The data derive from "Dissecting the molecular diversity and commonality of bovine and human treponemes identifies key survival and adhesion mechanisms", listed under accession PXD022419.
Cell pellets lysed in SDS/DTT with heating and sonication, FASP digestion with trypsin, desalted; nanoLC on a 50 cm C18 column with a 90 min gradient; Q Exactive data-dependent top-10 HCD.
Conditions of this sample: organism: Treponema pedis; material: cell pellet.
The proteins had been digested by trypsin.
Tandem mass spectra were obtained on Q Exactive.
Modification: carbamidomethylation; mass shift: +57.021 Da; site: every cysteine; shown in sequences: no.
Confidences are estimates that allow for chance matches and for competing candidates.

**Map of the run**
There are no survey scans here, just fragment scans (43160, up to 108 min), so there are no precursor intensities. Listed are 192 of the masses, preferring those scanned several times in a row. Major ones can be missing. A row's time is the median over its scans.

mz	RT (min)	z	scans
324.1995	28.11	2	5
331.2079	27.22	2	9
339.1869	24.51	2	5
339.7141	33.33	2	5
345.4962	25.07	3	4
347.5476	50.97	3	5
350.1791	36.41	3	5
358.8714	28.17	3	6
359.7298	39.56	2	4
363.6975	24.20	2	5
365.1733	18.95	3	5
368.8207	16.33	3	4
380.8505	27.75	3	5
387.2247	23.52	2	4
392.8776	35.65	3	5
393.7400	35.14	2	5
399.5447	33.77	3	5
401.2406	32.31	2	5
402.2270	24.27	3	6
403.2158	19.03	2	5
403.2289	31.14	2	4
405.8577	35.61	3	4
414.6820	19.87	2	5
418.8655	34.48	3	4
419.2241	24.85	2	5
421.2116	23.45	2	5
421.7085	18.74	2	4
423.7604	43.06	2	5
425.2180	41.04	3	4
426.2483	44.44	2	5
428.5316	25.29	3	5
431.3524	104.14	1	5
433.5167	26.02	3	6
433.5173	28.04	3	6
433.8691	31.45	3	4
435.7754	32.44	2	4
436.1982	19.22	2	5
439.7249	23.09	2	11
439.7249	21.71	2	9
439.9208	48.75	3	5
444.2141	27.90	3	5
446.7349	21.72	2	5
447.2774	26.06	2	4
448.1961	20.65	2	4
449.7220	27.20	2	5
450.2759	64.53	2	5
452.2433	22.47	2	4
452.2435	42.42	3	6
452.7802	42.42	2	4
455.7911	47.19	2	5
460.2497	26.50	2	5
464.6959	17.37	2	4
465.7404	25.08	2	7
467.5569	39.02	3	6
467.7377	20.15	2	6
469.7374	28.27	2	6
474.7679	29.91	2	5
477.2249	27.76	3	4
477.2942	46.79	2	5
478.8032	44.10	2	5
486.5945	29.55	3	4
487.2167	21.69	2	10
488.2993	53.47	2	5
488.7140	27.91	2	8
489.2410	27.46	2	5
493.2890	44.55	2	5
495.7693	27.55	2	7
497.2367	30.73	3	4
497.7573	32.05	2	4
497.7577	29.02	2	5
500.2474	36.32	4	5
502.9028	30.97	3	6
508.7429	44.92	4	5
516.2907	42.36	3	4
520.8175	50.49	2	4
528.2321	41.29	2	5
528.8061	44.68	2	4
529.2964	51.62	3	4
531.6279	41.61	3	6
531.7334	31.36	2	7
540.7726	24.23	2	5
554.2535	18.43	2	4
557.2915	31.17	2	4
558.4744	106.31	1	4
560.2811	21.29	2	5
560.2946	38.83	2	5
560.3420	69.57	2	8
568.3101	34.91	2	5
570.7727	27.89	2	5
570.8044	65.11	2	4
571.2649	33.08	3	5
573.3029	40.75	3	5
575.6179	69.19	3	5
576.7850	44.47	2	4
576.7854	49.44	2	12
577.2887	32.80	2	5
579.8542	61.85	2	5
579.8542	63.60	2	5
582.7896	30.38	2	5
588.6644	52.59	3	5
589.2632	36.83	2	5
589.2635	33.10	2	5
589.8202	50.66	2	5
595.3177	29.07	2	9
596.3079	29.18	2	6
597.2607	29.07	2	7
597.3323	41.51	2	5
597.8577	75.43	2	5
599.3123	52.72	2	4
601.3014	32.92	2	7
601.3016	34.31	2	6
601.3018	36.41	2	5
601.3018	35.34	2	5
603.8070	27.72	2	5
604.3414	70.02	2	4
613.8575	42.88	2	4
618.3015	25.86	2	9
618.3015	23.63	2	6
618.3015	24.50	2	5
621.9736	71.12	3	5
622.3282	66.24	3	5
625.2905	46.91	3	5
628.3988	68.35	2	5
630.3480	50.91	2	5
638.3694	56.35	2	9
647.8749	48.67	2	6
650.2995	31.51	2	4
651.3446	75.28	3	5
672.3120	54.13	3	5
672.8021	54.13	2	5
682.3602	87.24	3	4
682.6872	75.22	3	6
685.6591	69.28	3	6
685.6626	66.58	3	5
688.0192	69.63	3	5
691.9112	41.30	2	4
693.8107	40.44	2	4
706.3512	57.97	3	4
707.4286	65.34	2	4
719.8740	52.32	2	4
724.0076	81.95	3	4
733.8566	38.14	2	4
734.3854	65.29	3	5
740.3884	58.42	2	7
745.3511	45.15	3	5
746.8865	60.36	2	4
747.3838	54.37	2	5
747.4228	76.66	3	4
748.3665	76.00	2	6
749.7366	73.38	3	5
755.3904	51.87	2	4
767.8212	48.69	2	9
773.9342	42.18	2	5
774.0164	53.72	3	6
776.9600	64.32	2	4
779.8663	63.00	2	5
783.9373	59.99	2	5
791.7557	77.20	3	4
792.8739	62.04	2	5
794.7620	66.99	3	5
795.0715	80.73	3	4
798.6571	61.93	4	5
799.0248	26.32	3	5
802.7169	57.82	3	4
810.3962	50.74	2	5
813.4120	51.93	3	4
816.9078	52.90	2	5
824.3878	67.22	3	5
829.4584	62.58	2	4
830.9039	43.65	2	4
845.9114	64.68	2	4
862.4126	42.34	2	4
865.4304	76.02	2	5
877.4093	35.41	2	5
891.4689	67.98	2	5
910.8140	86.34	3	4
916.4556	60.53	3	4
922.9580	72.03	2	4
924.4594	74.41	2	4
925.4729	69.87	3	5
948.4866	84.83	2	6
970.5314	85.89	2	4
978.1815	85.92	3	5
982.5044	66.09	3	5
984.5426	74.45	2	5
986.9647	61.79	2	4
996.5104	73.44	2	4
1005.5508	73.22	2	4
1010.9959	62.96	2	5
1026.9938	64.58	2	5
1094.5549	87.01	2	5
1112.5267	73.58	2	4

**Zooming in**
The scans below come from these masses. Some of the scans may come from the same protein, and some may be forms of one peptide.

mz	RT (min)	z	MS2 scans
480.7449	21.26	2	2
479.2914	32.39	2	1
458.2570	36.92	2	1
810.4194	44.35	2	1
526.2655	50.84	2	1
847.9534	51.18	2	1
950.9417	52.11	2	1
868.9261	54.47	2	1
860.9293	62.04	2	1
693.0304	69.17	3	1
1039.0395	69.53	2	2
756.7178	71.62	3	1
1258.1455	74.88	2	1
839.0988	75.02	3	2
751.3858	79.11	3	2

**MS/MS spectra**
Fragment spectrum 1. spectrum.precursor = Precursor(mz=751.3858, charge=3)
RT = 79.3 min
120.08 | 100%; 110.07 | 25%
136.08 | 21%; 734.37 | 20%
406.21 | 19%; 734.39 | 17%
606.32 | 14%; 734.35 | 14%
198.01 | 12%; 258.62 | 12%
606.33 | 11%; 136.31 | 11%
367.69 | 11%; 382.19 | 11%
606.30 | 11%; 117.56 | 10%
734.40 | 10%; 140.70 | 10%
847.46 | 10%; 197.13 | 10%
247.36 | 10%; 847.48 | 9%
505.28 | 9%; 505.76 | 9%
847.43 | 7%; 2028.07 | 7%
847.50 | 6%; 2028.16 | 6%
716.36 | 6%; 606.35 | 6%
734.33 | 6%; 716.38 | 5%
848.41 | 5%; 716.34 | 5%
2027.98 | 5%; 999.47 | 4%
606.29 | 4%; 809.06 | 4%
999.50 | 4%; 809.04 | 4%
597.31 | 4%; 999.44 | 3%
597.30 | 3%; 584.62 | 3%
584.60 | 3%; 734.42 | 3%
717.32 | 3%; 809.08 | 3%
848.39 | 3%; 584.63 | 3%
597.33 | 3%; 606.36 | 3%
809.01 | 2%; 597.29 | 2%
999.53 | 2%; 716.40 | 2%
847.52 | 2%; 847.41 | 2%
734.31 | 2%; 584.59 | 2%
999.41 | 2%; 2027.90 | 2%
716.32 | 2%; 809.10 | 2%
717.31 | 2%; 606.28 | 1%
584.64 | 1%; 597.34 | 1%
Candidates, best first:
* QLEIMHIYETFIQTVSSGR (0.90)
Source protein: Signal peptide peptidase SppA (sppA, S5ZZ90, Treponema pedis)
Identified fragments:
110.07,imm H
120.08,imm F
136.08,imm Y
367.69,y7(2+)
406.21,y4
505.28,y5
505.76,b8-18(2+)
597.30,b5-18
606.32,y6
716.38,y7-18
734.37,b6-18
734.39,y7
847.46,y8

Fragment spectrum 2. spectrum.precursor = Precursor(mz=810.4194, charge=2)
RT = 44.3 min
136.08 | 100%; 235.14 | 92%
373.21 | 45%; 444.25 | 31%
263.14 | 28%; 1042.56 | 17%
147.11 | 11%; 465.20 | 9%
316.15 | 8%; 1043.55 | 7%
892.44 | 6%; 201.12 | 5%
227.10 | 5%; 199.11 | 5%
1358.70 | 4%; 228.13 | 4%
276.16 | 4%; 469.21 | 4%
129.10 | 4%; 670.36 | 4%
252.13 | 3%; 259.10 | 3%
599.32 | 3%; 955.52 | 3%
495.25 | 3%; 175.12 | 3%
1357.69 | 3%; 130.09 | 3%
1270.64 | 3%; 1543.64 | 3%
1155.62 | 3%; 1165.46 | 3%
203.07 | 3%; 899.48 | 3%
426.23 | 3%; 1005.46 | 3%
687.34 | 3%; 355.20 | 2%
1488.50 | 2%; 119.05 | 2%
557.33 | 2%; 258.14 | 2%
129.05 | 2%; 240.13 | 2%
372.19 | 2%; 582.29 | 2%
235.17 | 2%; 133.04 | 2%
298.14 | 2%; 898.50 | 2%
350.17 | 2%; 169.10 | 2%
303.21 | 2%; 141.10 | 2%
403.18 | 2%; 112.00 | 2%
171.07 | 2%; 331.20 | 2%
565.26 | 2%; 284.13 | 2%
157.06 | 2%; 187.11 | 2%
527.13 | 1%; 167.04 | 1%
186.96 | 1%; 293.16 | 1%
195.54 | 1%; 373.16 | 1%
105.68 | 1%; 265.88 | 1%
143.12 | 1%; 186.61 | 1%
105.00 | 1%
Candidates, best first:
* YVSDISGNLNIAPEK (0.99)
Source protein: Signal peptide peptidase SppA (sppA, S5ZZ90, Treponema pedis)
Identified fragments:
129.10,y1-18
130.09,y1-17
136.08,imm Y
141.10,int(AP-28)
147.11,y1
169.10,int(AP)
187.11,int(VS)
199.11,int(PE-28)
201.12,int(IS)
203.07,int(SD)
227.10,int(PE)
228.13,int(NL)
235.14,a2
258.14,y2-18
259.10,int(SGN)
263.14,b2
276.16,y2
298.14,int(APE)
316.15,int(SDI)
350.17,b3
355.20,y3-18
372.19,int(ISGN)
373.21,y3
426.23,y4-18
444.25,y4
465.20,b4
557.33,y5
898.50,y8
955.52,y9
1042.56,y10
1357.69,y13
1358.70,y13 13C

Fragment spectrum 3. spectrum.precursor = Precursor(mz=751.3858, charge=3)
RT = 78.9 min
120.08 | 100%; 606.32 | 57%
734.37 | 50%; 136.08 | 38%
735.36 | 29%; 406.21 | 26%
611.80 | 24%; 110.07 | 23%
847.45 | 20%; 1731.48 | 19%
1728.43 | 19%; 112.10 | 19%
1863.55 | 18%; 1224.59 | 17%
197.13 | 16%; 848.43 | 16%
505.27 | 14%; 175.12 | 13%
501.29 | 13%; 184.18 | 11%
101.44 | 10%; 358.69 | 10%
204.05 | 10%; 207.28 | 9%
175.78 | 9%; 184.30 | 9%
The same precursor as scan 1 and at about the same time. The peaks in common include that scan's y4, y5, y6, y7 and y8.
Candidates, best first:
* QLEIMHIYETFIQTVSSGR (0.90)
Source protein: Signal peptide peptidase SppA (sppA, S5ZZ90, Treponema pedis)
Identified fragments:
110.07,imm H
120.08,imm F
136.08,imm Y
175.12,y1
358.69,y7-18(2+)
406.21,y4
505.27,y5
606.32,y6
734.37,y7
847.45,y8
848.43,b7-17

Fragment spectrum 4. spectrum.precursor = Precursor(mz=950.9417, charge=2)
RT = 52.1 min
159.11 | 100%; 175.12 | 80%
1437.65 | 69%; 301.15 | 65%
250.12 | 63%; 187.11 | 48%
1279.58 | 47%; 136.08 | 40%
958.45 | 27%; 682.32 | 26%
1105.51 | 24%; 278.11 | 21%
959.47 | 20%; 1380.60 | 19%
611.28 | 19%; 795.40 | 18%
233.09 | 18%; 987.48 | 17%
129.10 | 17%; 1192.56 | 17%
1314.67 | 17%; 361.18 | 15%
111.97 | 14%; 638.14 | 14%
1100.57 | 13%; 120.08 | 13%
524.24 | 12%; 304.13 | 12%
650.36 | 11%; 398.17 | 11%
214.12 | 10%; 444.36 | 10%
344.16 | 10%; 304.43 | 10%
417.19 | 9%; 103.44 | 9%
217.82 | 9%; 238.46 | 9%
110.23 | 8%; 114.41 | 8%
Candidates, best first:
* SVNYGTSSFYLASYADR (0.99)
Source protein: Signal peptide peptidase SppA (sppA, S5ZZ90, Treponema pedis)
Identified fragments:
120.08,imm F
136.08,imm Y
159.11,a2
175.12,y1
187.11,b2
214.12,int(VN)
250.12,int(NY-28)
278.11,int(NY)
301.15,b3
344.16,y3-17
361.18,y3
398.17,int(SFY)
524.24,y4
611.28,y5
682.32,y6
795.40,y7
958.45,y8
1192.56,y10
1279.58,y11
1437.65,y13

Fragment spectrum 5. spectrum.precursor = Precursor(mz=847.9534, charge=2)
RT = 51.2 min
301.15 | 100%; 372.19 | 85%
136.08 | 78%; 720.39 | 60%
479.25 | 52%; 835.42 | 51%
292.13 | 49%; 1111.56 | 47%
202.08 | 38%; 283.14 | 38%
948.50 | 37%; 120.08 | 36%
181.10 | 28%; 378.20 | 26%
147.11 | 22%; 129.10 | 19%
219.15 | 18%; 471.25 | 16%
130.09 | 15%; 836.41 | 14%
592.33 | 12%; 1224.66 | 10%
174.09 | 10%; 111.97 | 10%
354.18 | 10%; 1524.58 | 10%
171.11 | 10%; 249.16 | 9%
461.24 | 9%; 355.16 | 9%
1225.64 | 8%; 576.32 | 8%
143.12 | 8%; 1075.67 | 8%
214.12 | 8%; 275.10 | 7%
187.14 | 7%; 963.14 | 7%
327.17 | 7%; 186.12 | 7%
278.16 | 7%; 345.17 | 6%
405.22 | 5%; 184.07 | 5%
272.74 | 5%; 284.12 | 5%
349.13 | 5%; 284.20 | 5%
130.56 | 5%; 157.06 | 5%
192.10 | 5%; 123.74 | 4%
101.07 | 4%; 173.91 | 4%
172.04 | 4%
Candidates, best first:
* NSVAVIYLN[+0.9840]GAITGSSK (0.99)
Source protein: Signal peptide peptidase SppA (sppA, S5ZZ90, Treponema pedis)
Identified fragments:
129.10,y1-18
130.09,y1-17
136.08,imm Y
143.12,int(VA-28)
147.11,y1
171.11,int(VA)
174.09,a2
184.07,b2-18
202.08,b2
283.14,b3-18
284.12,b3-17
284.20,int(AVI)
301.15,b3
354.18,b4-18
355.16,b4-17
372.19,b4
378.20,y4
461.24,y5-18
471.25,b5
479.25,y5
592.33,y6
720.39,y8
835.42,y9
948.50,y10
1111.56,y11
1224.66,y12

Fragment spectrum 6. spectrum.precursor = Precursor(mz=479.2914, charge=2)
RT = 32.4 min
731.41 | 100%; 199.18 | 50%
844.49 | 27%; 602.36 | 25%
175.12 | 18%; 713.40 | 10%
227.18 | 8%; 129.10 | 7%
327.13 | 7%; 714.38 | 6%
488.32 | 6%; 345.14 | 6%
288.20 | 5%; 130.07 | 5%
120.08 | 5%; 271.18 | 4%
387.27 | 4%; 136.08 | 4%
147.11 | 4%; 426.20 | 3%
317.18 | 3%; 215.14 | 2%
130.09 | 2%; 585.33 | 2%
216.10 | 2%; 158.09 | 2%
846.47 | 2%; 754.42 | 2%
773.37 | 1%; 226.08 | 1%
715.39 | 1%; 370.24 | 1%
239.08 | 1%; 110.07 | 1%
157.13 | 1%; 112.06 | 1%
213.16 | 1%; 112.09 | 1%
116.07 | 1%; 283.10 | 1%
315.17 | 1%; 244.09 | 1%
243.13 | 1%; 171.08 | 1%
Candidates, best first:
* IIENTVLR (0.99)
Source protein: Signal peptide peptidase SppA (sppA, S5ZZ90, Treponema pedis)
Identified fragments:
112.09,imm R-17
158.09,y1-17
175.12,y1
199.18,a2
213.16,int(VL)
215.14,int(IE-28)
216.10,int(NT)
226.08,int(EN-18)
227.18,b2
243.13,int(IE)
244.09,int(EN)
271.18,y2-17
288.20,y2
315.17,int(NTV)
327.13,int(ENT-18)
345.14,int(ENT)
370.24,y3-17
387.27,y3
488.32,y4
585.33,y5-17
602.36,y5
713.40,y6-18
714.38,y6-17
731.41,y6
844.49,y7

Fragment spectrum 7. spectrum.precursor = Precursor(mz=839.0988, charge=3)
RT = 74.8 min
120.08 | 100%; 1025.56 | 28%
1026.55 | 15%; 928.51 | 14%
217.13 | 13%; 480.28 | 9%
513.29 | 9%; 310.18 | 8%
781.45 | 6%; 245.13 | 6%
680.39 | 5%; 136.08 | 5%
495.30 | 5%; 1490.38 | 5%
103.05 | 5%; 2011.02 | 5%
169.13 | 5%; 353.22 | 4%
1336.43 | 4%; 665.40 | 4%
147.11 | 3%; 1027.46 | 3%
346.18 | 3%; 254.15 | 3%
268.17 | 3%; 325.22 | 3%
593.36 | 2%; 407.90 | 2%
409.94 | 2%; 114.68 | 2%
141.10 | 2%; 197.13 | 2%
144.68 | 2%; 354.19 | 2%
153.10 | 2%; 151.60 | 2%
Candidates, best first:
* VAPVGVAAETEGDFFPFTSIGLYK (0.90)
Source protein: Signal peptide peptidase SppA (sppA, S5ZZ90, Treponema pedis)
Identified fragments:
120.08,imm F
136.08,imm Y
147.11,y1
153.10,b2-18
169.13,int(PV-28)
197.13,int(PV)
217.13,int(FP-28)
245.13,int(FP)
254.15,int(PVG)
268.17,b3
310.18,y2
346.18,int(PFT)
353.22,int(PVGV)
480.28,y4
513.29,y9(2+)
593.36,y5
665.40,b8
680.39,y6
781.45,y7
928.51,y8
1025.56,y9

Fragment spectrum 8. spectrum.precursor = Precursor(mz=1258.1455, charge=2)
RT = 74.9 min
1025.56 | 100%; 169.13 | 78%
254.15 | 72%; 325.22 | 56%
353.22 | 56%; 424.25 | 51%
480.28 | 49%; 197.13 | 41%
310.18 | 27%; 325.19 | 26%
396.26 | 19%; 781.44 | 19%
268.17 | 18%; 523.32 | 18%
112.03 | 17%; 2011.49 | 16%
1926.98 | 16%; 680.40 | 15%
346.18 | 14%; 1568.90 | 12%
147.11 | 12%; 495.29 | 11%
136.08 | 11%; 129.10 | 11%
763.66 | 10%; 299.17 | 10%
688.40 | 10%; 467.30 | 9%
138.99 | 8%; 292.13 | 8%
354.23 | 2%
Same neutral mass as scan 7, at another charge and at about the same time. The peaks in common include scan 7's b3, y1, y2, y4, y6, y7 and y9.
Candidates, best first:
* VAPVGVAAETEGDFFPFTSIGLYK (0.90)
Source protein: Signal peptide peptidase SppA (sppA, S5ZZ90, Treponema pedis)
Identified fragments:
129.10,y1-18
136.08,imm Y
147.11,y1
254.15,int(PVG)
268.17,b3
299.17,int(GVAA)
310.18,y2
325.19,int(APVG)
353.22,int(PVGV)
396.26,a5
424.25,b5
480.28,y4
495.29,int(PVGVAA)
523.32,b6
680.40,y6
781.44,y7
1025.56,y9

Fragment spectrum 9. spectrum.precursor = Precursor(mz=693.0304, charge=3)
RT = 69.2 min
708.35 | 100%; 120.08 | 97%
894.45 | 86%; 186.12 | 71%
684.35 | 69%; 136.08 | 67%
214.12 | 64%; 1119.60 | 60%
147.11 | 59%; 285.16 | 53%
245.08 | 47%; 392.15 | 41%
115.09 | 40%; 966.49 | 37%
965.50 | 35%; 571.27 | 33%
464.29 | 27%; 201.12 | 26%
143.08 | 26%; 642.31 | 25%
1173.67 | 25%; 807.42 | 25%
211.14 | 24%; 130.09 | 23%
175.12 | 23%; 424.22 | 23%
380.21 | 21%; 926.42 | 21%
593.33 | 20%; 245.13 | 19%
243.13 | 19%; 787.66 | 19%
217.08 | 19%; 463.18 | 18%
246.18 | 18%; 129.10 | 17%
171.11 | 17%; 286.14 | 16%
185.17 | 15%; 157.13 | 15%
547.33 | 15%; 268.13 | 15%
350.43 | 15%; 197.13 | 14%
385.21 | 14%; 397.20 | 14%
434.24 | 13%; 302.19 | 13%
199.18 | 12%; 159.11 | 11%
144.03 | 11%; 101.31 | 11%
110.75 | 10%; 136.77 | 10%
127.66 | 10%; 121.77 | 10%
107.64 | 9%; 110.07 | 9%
Candidates, best first:
* AALEEGLVTDIASVDEFAVK (0.99)
Source protein: Signal peptide peptidase SppA (sppA, S5ZZ90, Treponema pedis)
Identified fragments:
115.09,a2
120.08,imm F
129.10,y1-18
130.09,y1-17
143.08,b2
147.11,y1
159.11,y3(2+)
171.11,int(GL)
201.12,int(VT)
217.08,int(TD)
243.13,int(LE)
245.08,int(DE)
246.18,y2
385.21,b4
392.15,int(DEF)
463.18,int(DEFA)
464.29,y4
571.27,b6
593.33,y5
684.35,b7
708.35,y6
807.42,y7
894.45,y8
965.50,y9

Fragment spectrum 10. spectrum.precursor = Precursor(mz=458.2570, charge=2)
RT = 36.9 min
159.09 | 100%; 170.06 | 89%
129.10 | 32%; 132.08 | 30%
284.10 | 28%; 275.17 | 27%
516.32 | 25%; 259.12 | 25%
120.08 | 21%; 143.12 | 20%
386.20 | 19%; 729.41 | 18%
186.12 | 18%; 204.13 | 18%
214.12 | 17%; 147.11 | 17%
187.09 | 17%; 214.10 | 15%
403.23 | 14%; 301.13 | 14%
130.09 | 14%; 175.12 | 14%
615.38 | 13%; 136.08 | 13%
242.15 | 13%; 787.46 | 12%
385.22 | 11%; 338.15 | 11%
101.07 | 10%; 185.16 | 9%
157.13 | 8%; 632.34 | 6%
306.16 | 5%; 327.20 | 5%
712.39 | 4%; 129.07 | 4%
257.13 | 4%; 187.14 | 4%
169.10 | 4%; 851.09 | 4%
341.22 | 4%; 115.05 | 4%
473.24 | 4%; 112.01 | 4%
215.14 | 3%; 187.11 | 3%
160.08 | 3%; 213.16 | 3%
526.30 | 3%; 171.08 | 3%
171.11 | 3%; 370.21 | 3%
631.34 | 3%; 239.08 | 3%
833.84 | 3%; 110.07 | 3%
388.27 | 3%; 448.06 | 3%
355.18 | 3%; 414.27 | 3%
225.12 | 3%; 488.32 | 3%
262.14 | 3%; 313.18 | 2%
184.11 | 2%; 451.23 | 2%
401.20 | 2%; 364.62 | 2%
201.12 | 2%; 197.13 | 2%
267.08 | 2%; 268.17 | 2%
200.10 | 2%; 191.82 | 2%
Candidates, best first:
* WNVLQAGK (0.99)
Source protein: Signal peptide peptidase SppA (sppA, S5ZZ90, Treponema pedis)
Identified fragments:
101.07,imm Q
129.10,y1-18
130.09,y1-17
147.11,y1
159.09,imm W
186.12,y2-18
187.11,y2-17
204.13,y2
257.13,int(QAG)
275.17,y3
284.10,b2-17
301.13,b2
327.20,int(NVL)
341.22,int(VLQ)
370.21,int(LQAG)
385.22,y4-18
386.20,y4-17
403.23,y4
516.32,y5
615.38,y6
712.39,y7-17

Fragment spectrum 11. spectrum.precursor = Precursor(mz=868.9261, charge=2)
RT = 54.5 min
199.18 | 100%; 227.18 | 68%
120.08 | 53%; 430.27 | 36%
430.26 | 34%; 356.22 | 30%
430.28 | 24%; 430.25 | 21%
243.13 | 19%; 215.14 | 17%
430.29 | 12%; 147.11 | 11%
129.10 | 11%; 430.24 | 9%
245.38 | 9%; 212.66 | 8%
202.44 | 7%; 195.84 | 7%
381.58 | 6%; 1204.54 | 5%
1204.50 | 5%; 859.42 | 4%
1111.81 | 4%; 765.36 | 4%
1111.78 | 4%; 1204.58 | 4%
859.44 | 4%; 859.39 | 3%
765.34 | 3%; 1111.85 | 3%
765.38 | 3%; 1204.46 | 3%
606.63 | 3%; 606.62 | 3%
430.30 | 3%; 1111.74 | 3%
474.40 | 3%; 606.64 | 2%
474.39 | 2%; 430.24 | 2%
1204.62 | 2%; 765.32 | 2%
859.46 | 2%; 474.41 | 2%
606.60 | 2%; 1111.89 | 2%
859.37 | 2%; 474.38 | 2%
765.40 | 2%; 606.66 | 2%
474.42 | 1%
Candidates, best first:
* LIELFDM[+15.9949]AQDDPSVK (0.90)
Source protein: Signal peptide peptidase SppA (sppA, S5ZZ90, Treponema pedis)
Identified fragments:
120.08,imm F
129.10,y1-18
147.11,y1
199.18,a2
215.14,int(IE-28)
227.18,b2
243.13,int(IE)
356.22,b3
430.27,y4
859.42,y8

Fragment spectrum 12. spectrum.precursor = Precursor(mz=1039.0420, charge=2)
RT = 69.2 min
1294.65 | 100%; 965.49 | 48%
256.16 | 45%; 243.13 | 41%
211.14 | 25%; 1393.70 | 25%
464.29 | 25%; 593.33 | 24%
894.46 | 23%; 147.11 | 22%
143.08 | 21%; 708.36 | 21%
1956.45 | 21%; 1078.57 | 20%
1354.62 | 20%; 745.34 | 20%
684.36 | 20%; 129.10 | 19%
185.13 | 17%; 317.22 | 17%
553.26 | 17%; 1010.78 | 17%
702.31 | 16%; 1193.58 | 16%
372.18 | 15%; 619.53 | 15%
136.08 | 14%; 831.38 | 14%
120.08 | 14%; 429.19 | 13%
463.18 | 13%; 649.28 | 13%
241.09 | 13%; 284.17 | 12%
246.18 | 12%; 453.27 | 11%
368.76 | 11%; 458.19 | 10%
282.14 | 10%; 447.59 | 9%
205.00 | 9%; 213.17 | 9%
Same neutral mass as scan 9, in a different charge state and at about the same time. Recurring here: that scan's b7, y1, y2, y4, y5, y6, y8 and y9.
Candidates, best first:
* AALEEGLVTDIASVDEFAVK (0.99)
Source protein: Signal peptide peptidase SppA (sppA, S5ZZ90, Treponema pedis)
Identified fragments:
120.08,imm F
129.10,y1-18
143.08,b2
147.11,y1
185.13,int(AL)
243.13,int(LE)
246.18,y2
256.16,b3
317.22,y3
372.18,int(LEE)
464.29,y4
553.26,b6-18
593.33,y5
684.36,b7
708.36,y6
894.46,y8
965.49,y9
1078.57,y10
1193.58,y11
1294.65,y12
1393.70,y13

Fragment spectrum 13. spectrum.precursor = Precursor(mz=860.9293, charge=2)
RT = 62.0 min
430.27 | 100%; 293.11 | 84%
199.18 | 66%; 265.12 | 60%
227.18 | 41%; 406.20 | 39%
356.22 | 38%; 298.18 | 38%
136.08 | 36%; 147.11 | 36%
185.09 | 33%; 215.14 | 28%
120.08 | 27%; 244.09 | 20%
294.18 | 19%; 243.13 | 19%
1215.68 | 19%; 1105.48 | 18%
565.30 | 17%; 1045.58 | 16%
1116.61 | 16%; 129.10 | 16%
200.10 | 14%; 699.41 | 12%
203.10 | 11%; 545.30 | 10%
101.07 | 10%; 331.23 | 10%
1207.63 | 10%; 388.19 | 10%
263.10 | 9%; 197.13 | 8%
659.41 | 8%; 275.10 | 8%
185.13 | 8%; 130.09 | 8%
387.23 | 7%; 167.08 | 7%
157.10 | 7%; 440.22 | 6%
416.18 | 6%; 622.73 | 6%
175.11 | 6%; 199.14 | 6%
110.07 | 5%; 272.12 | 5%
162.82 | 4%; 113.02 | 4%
Relative to scan 11, this peptide measures about 15.99 Da lighter. Shared peaks include that scan's b2, b3, y1 and y4.
Candidates, best first:
* LIELFDMAQDDPSVK (0.90)
Source protein: Signal peptide peptidase SppA (sppA, S5ZZ90, Treponema pedis)
Identified fragments:
101.07,imm Q
120.08,imm F
129.10,y1-18
130.09,y1-17
147.11,y1
199.18,a2
227.18,b2
356.22,b3
430.27,y4
545.30,y5
1105.48,y10

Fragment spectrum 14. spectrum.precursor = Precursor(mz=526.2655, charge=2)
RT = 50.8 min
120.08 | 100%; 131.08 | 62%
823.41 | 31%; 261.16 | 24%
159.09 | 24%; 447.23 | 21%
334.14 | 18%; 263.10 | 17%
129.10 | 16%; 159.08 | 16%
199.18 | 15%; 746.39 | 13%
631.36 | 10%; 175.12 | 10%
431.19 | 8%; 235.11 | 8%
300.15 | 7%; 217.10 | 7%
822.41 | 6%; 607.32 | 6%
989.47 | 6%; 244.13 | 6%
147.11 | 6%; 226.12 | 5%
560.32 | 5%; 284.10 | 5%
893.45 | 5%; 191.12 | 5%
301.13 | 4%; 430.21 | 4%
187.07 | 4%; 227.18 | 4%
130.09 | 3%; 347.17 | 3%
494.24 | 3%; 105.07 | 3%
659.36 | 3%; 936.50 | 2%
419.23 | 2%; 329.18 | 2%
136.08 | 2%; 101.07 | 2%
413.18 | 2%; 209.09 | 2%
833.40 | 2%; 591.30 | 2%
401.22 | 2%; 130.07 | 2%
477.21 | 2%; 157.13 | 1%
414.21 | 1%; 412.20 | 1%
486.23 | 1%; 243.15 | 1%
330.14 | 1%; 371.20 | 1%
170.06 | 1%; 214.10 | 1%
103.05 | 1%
Candidates, best first:
* SAFDALWNK (0.99)
Source protein: Signal peptide peptidase SppA (sppA, S5ZZ90, Treponema pedis)
Identified fragments:
120.08,imm F
129.10,y1-18
130.09,y1-17
131.08,a2
147.11,y1
159.08,b2
159.09,imm W
187.07,int(DA)
235.11,int(FD-28)
243.15,y2-18
244.13,y2-17
261.16,y2
263.10,int(FD)
300.15,int(DAL)
301.13,int(WN)
334.14,int(AFD)
430.21,y3-17
447.23,y3
486.23,int(DALW)
560.32,y4
631.36,y5
746.39,y6
893.45,y7
Another precursor seems to contribute: LLSQLFGDR, 2+, precursor 524.79. Ions: y1 175.12, b2 227.18, y3 347.17, y4 494.24, y5 607.32, y7 822.41

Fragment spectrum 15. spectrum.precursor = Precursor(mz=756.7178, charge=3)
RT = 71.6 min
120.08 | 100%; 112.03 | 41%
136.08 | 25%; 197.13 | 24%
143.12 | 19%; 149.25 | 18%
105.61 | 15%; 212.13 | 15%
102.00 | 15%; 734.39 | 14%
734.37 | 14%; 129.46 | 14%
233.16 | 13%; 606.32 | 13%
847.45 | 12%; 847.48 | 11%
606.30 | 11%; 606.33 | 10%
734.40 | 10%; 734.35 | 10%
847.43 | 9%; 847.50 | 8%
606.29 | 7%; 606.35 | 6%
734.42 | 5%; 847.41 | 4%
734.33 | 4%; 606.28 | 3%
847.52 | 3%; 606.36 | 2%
Against scan 1, this peptide measures about 16.00 Da heavier. The peaks in common include that scan's y6, y7 and y8.
Candidates, best first:
* QLEIM[+15.9949]HIYETFIQTVSSGR (0.60)
Source protein: Signal peptide peptidase SppA (sppA, S5ZZ90, Treponema pedis), if the peptide is right
Identified fragments:
120.08,imm F
136.08,imm Y
606.32,y6
734.39,y7
847.45,y8

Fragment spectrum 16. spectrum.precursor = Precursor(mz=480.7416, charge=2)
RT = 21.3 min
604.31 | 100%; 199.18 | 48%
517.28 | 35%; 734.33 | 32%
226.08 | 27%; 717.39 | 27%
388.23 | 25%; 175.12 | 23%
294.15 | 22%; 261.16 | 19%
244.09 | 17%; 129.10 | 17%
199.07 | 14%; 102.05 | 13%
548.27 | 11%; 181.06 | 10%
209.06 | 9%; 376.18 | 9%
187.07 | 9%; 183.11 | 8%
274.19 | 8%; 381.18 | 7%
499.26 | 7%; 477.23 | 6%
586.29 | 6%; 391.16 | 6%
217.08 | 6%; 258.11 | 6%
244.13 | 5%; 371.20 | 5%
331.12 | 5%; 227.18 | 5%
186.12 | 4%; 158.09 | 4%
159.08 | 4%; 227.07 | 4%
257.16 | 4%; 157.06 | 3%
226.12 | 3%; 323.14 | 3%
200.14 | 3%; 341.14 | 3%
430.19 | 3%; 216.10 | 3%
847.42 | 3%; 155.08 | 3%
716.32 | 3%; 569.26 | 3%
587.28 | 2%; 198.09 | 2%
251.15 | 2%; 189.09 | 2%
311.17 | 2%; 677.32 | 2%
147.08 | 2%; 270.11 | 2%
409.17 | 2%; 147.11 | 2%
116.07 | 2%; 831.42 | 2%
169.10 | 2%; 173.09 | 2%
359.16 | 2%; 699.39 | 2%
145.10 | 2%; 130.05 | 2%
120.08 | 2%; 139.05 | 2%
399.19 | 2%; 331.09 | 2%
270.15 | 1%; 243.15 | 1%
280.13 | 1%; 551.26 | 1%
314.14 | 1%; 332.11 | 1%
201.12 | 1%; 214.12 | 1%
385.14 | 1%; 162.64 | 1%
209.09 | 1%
Candidates, best first:
* ENLSENVR (0.99)
Source protein: Signal peptide peptidase SppA (sppA, S5ZZ90, Treponema pedis)
Identified fragments:
102.05,a1
158.09,y1-17
175.12,y1
183.11,int(LS-18)
186.12,int(NV-28)
189.09,int(SE-28)
199.07,int(SE-18)
201.12,int(LS)
214.12,int(NV)
216.10,a2
217.08,int(SE)
226.08,b2-18
227.07,b2-17
244.09,b2
257.16,y2-17
274.19,y2
294.15,y5-17(2+)
331.12,int(SEN)
371.20,y3-17
388.23,y3
430.19,int(SENV)
499.26,y4-18
517.28,y4
586.29,y5-18
587.28,y5-17
604.31,y5
699.39,y6-18
717.39,y6
831.42,y7

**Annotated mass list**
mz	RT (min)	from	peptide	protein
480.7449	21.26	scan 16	ENLSENVR	sppA
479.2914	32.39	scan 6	IIENTVLR	sppA
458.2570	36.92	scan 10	WNVLQAGK	sppA
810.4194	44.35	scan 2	YVSDISGNLNIAPEK	sppA
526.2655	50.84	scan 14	SAFDALWNK	sppA
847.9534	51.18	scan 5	NSVAVIYLN[+0.9840]GAITGSSK	sppA
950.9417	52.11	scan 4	SVNYGTSSFYLASYADR	sppA
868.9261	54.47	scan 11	LIELFDM[+15.9949]AQDDPSVK	sppA
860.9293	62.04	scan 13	LIELFDMAQDDPSVK	sppA
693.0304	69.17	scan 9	AALEEGLVTDIASVDEFAVK	sppA
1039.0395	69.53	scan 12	AALEEGLVTDIASVDEFAVK	sppA
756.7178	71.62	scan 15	QLEIM[+15.9949]HIYETFIQTVSSGR (uncertain)	sppA, if the peptide is right
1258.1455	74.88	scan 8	VAPVGVAAETEGDFFPFTSIGLYK	sppA
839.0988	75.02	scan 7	VAPVGVAAETEGDFFPFTSIGLYK	sppA
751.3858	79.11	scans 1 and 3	QLEIMHIYETFIQTVSSGR	sppA

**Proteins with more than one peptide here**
- Scans 1, 2, 3, 4, 5, 6, 7, 8, 9, 10, 11, 12, 13, 14 and 16: 11 peptides of Signal peptide peptidase SppA (sppA, S5ZZ90, Treponema pedis). These scans cover residues 59-90, 151-167, 199-206, 217-224, 229-252, 274-293, 325-341, 352-366 and 479-497 of its 610 residues. Scan 15 may belong here too.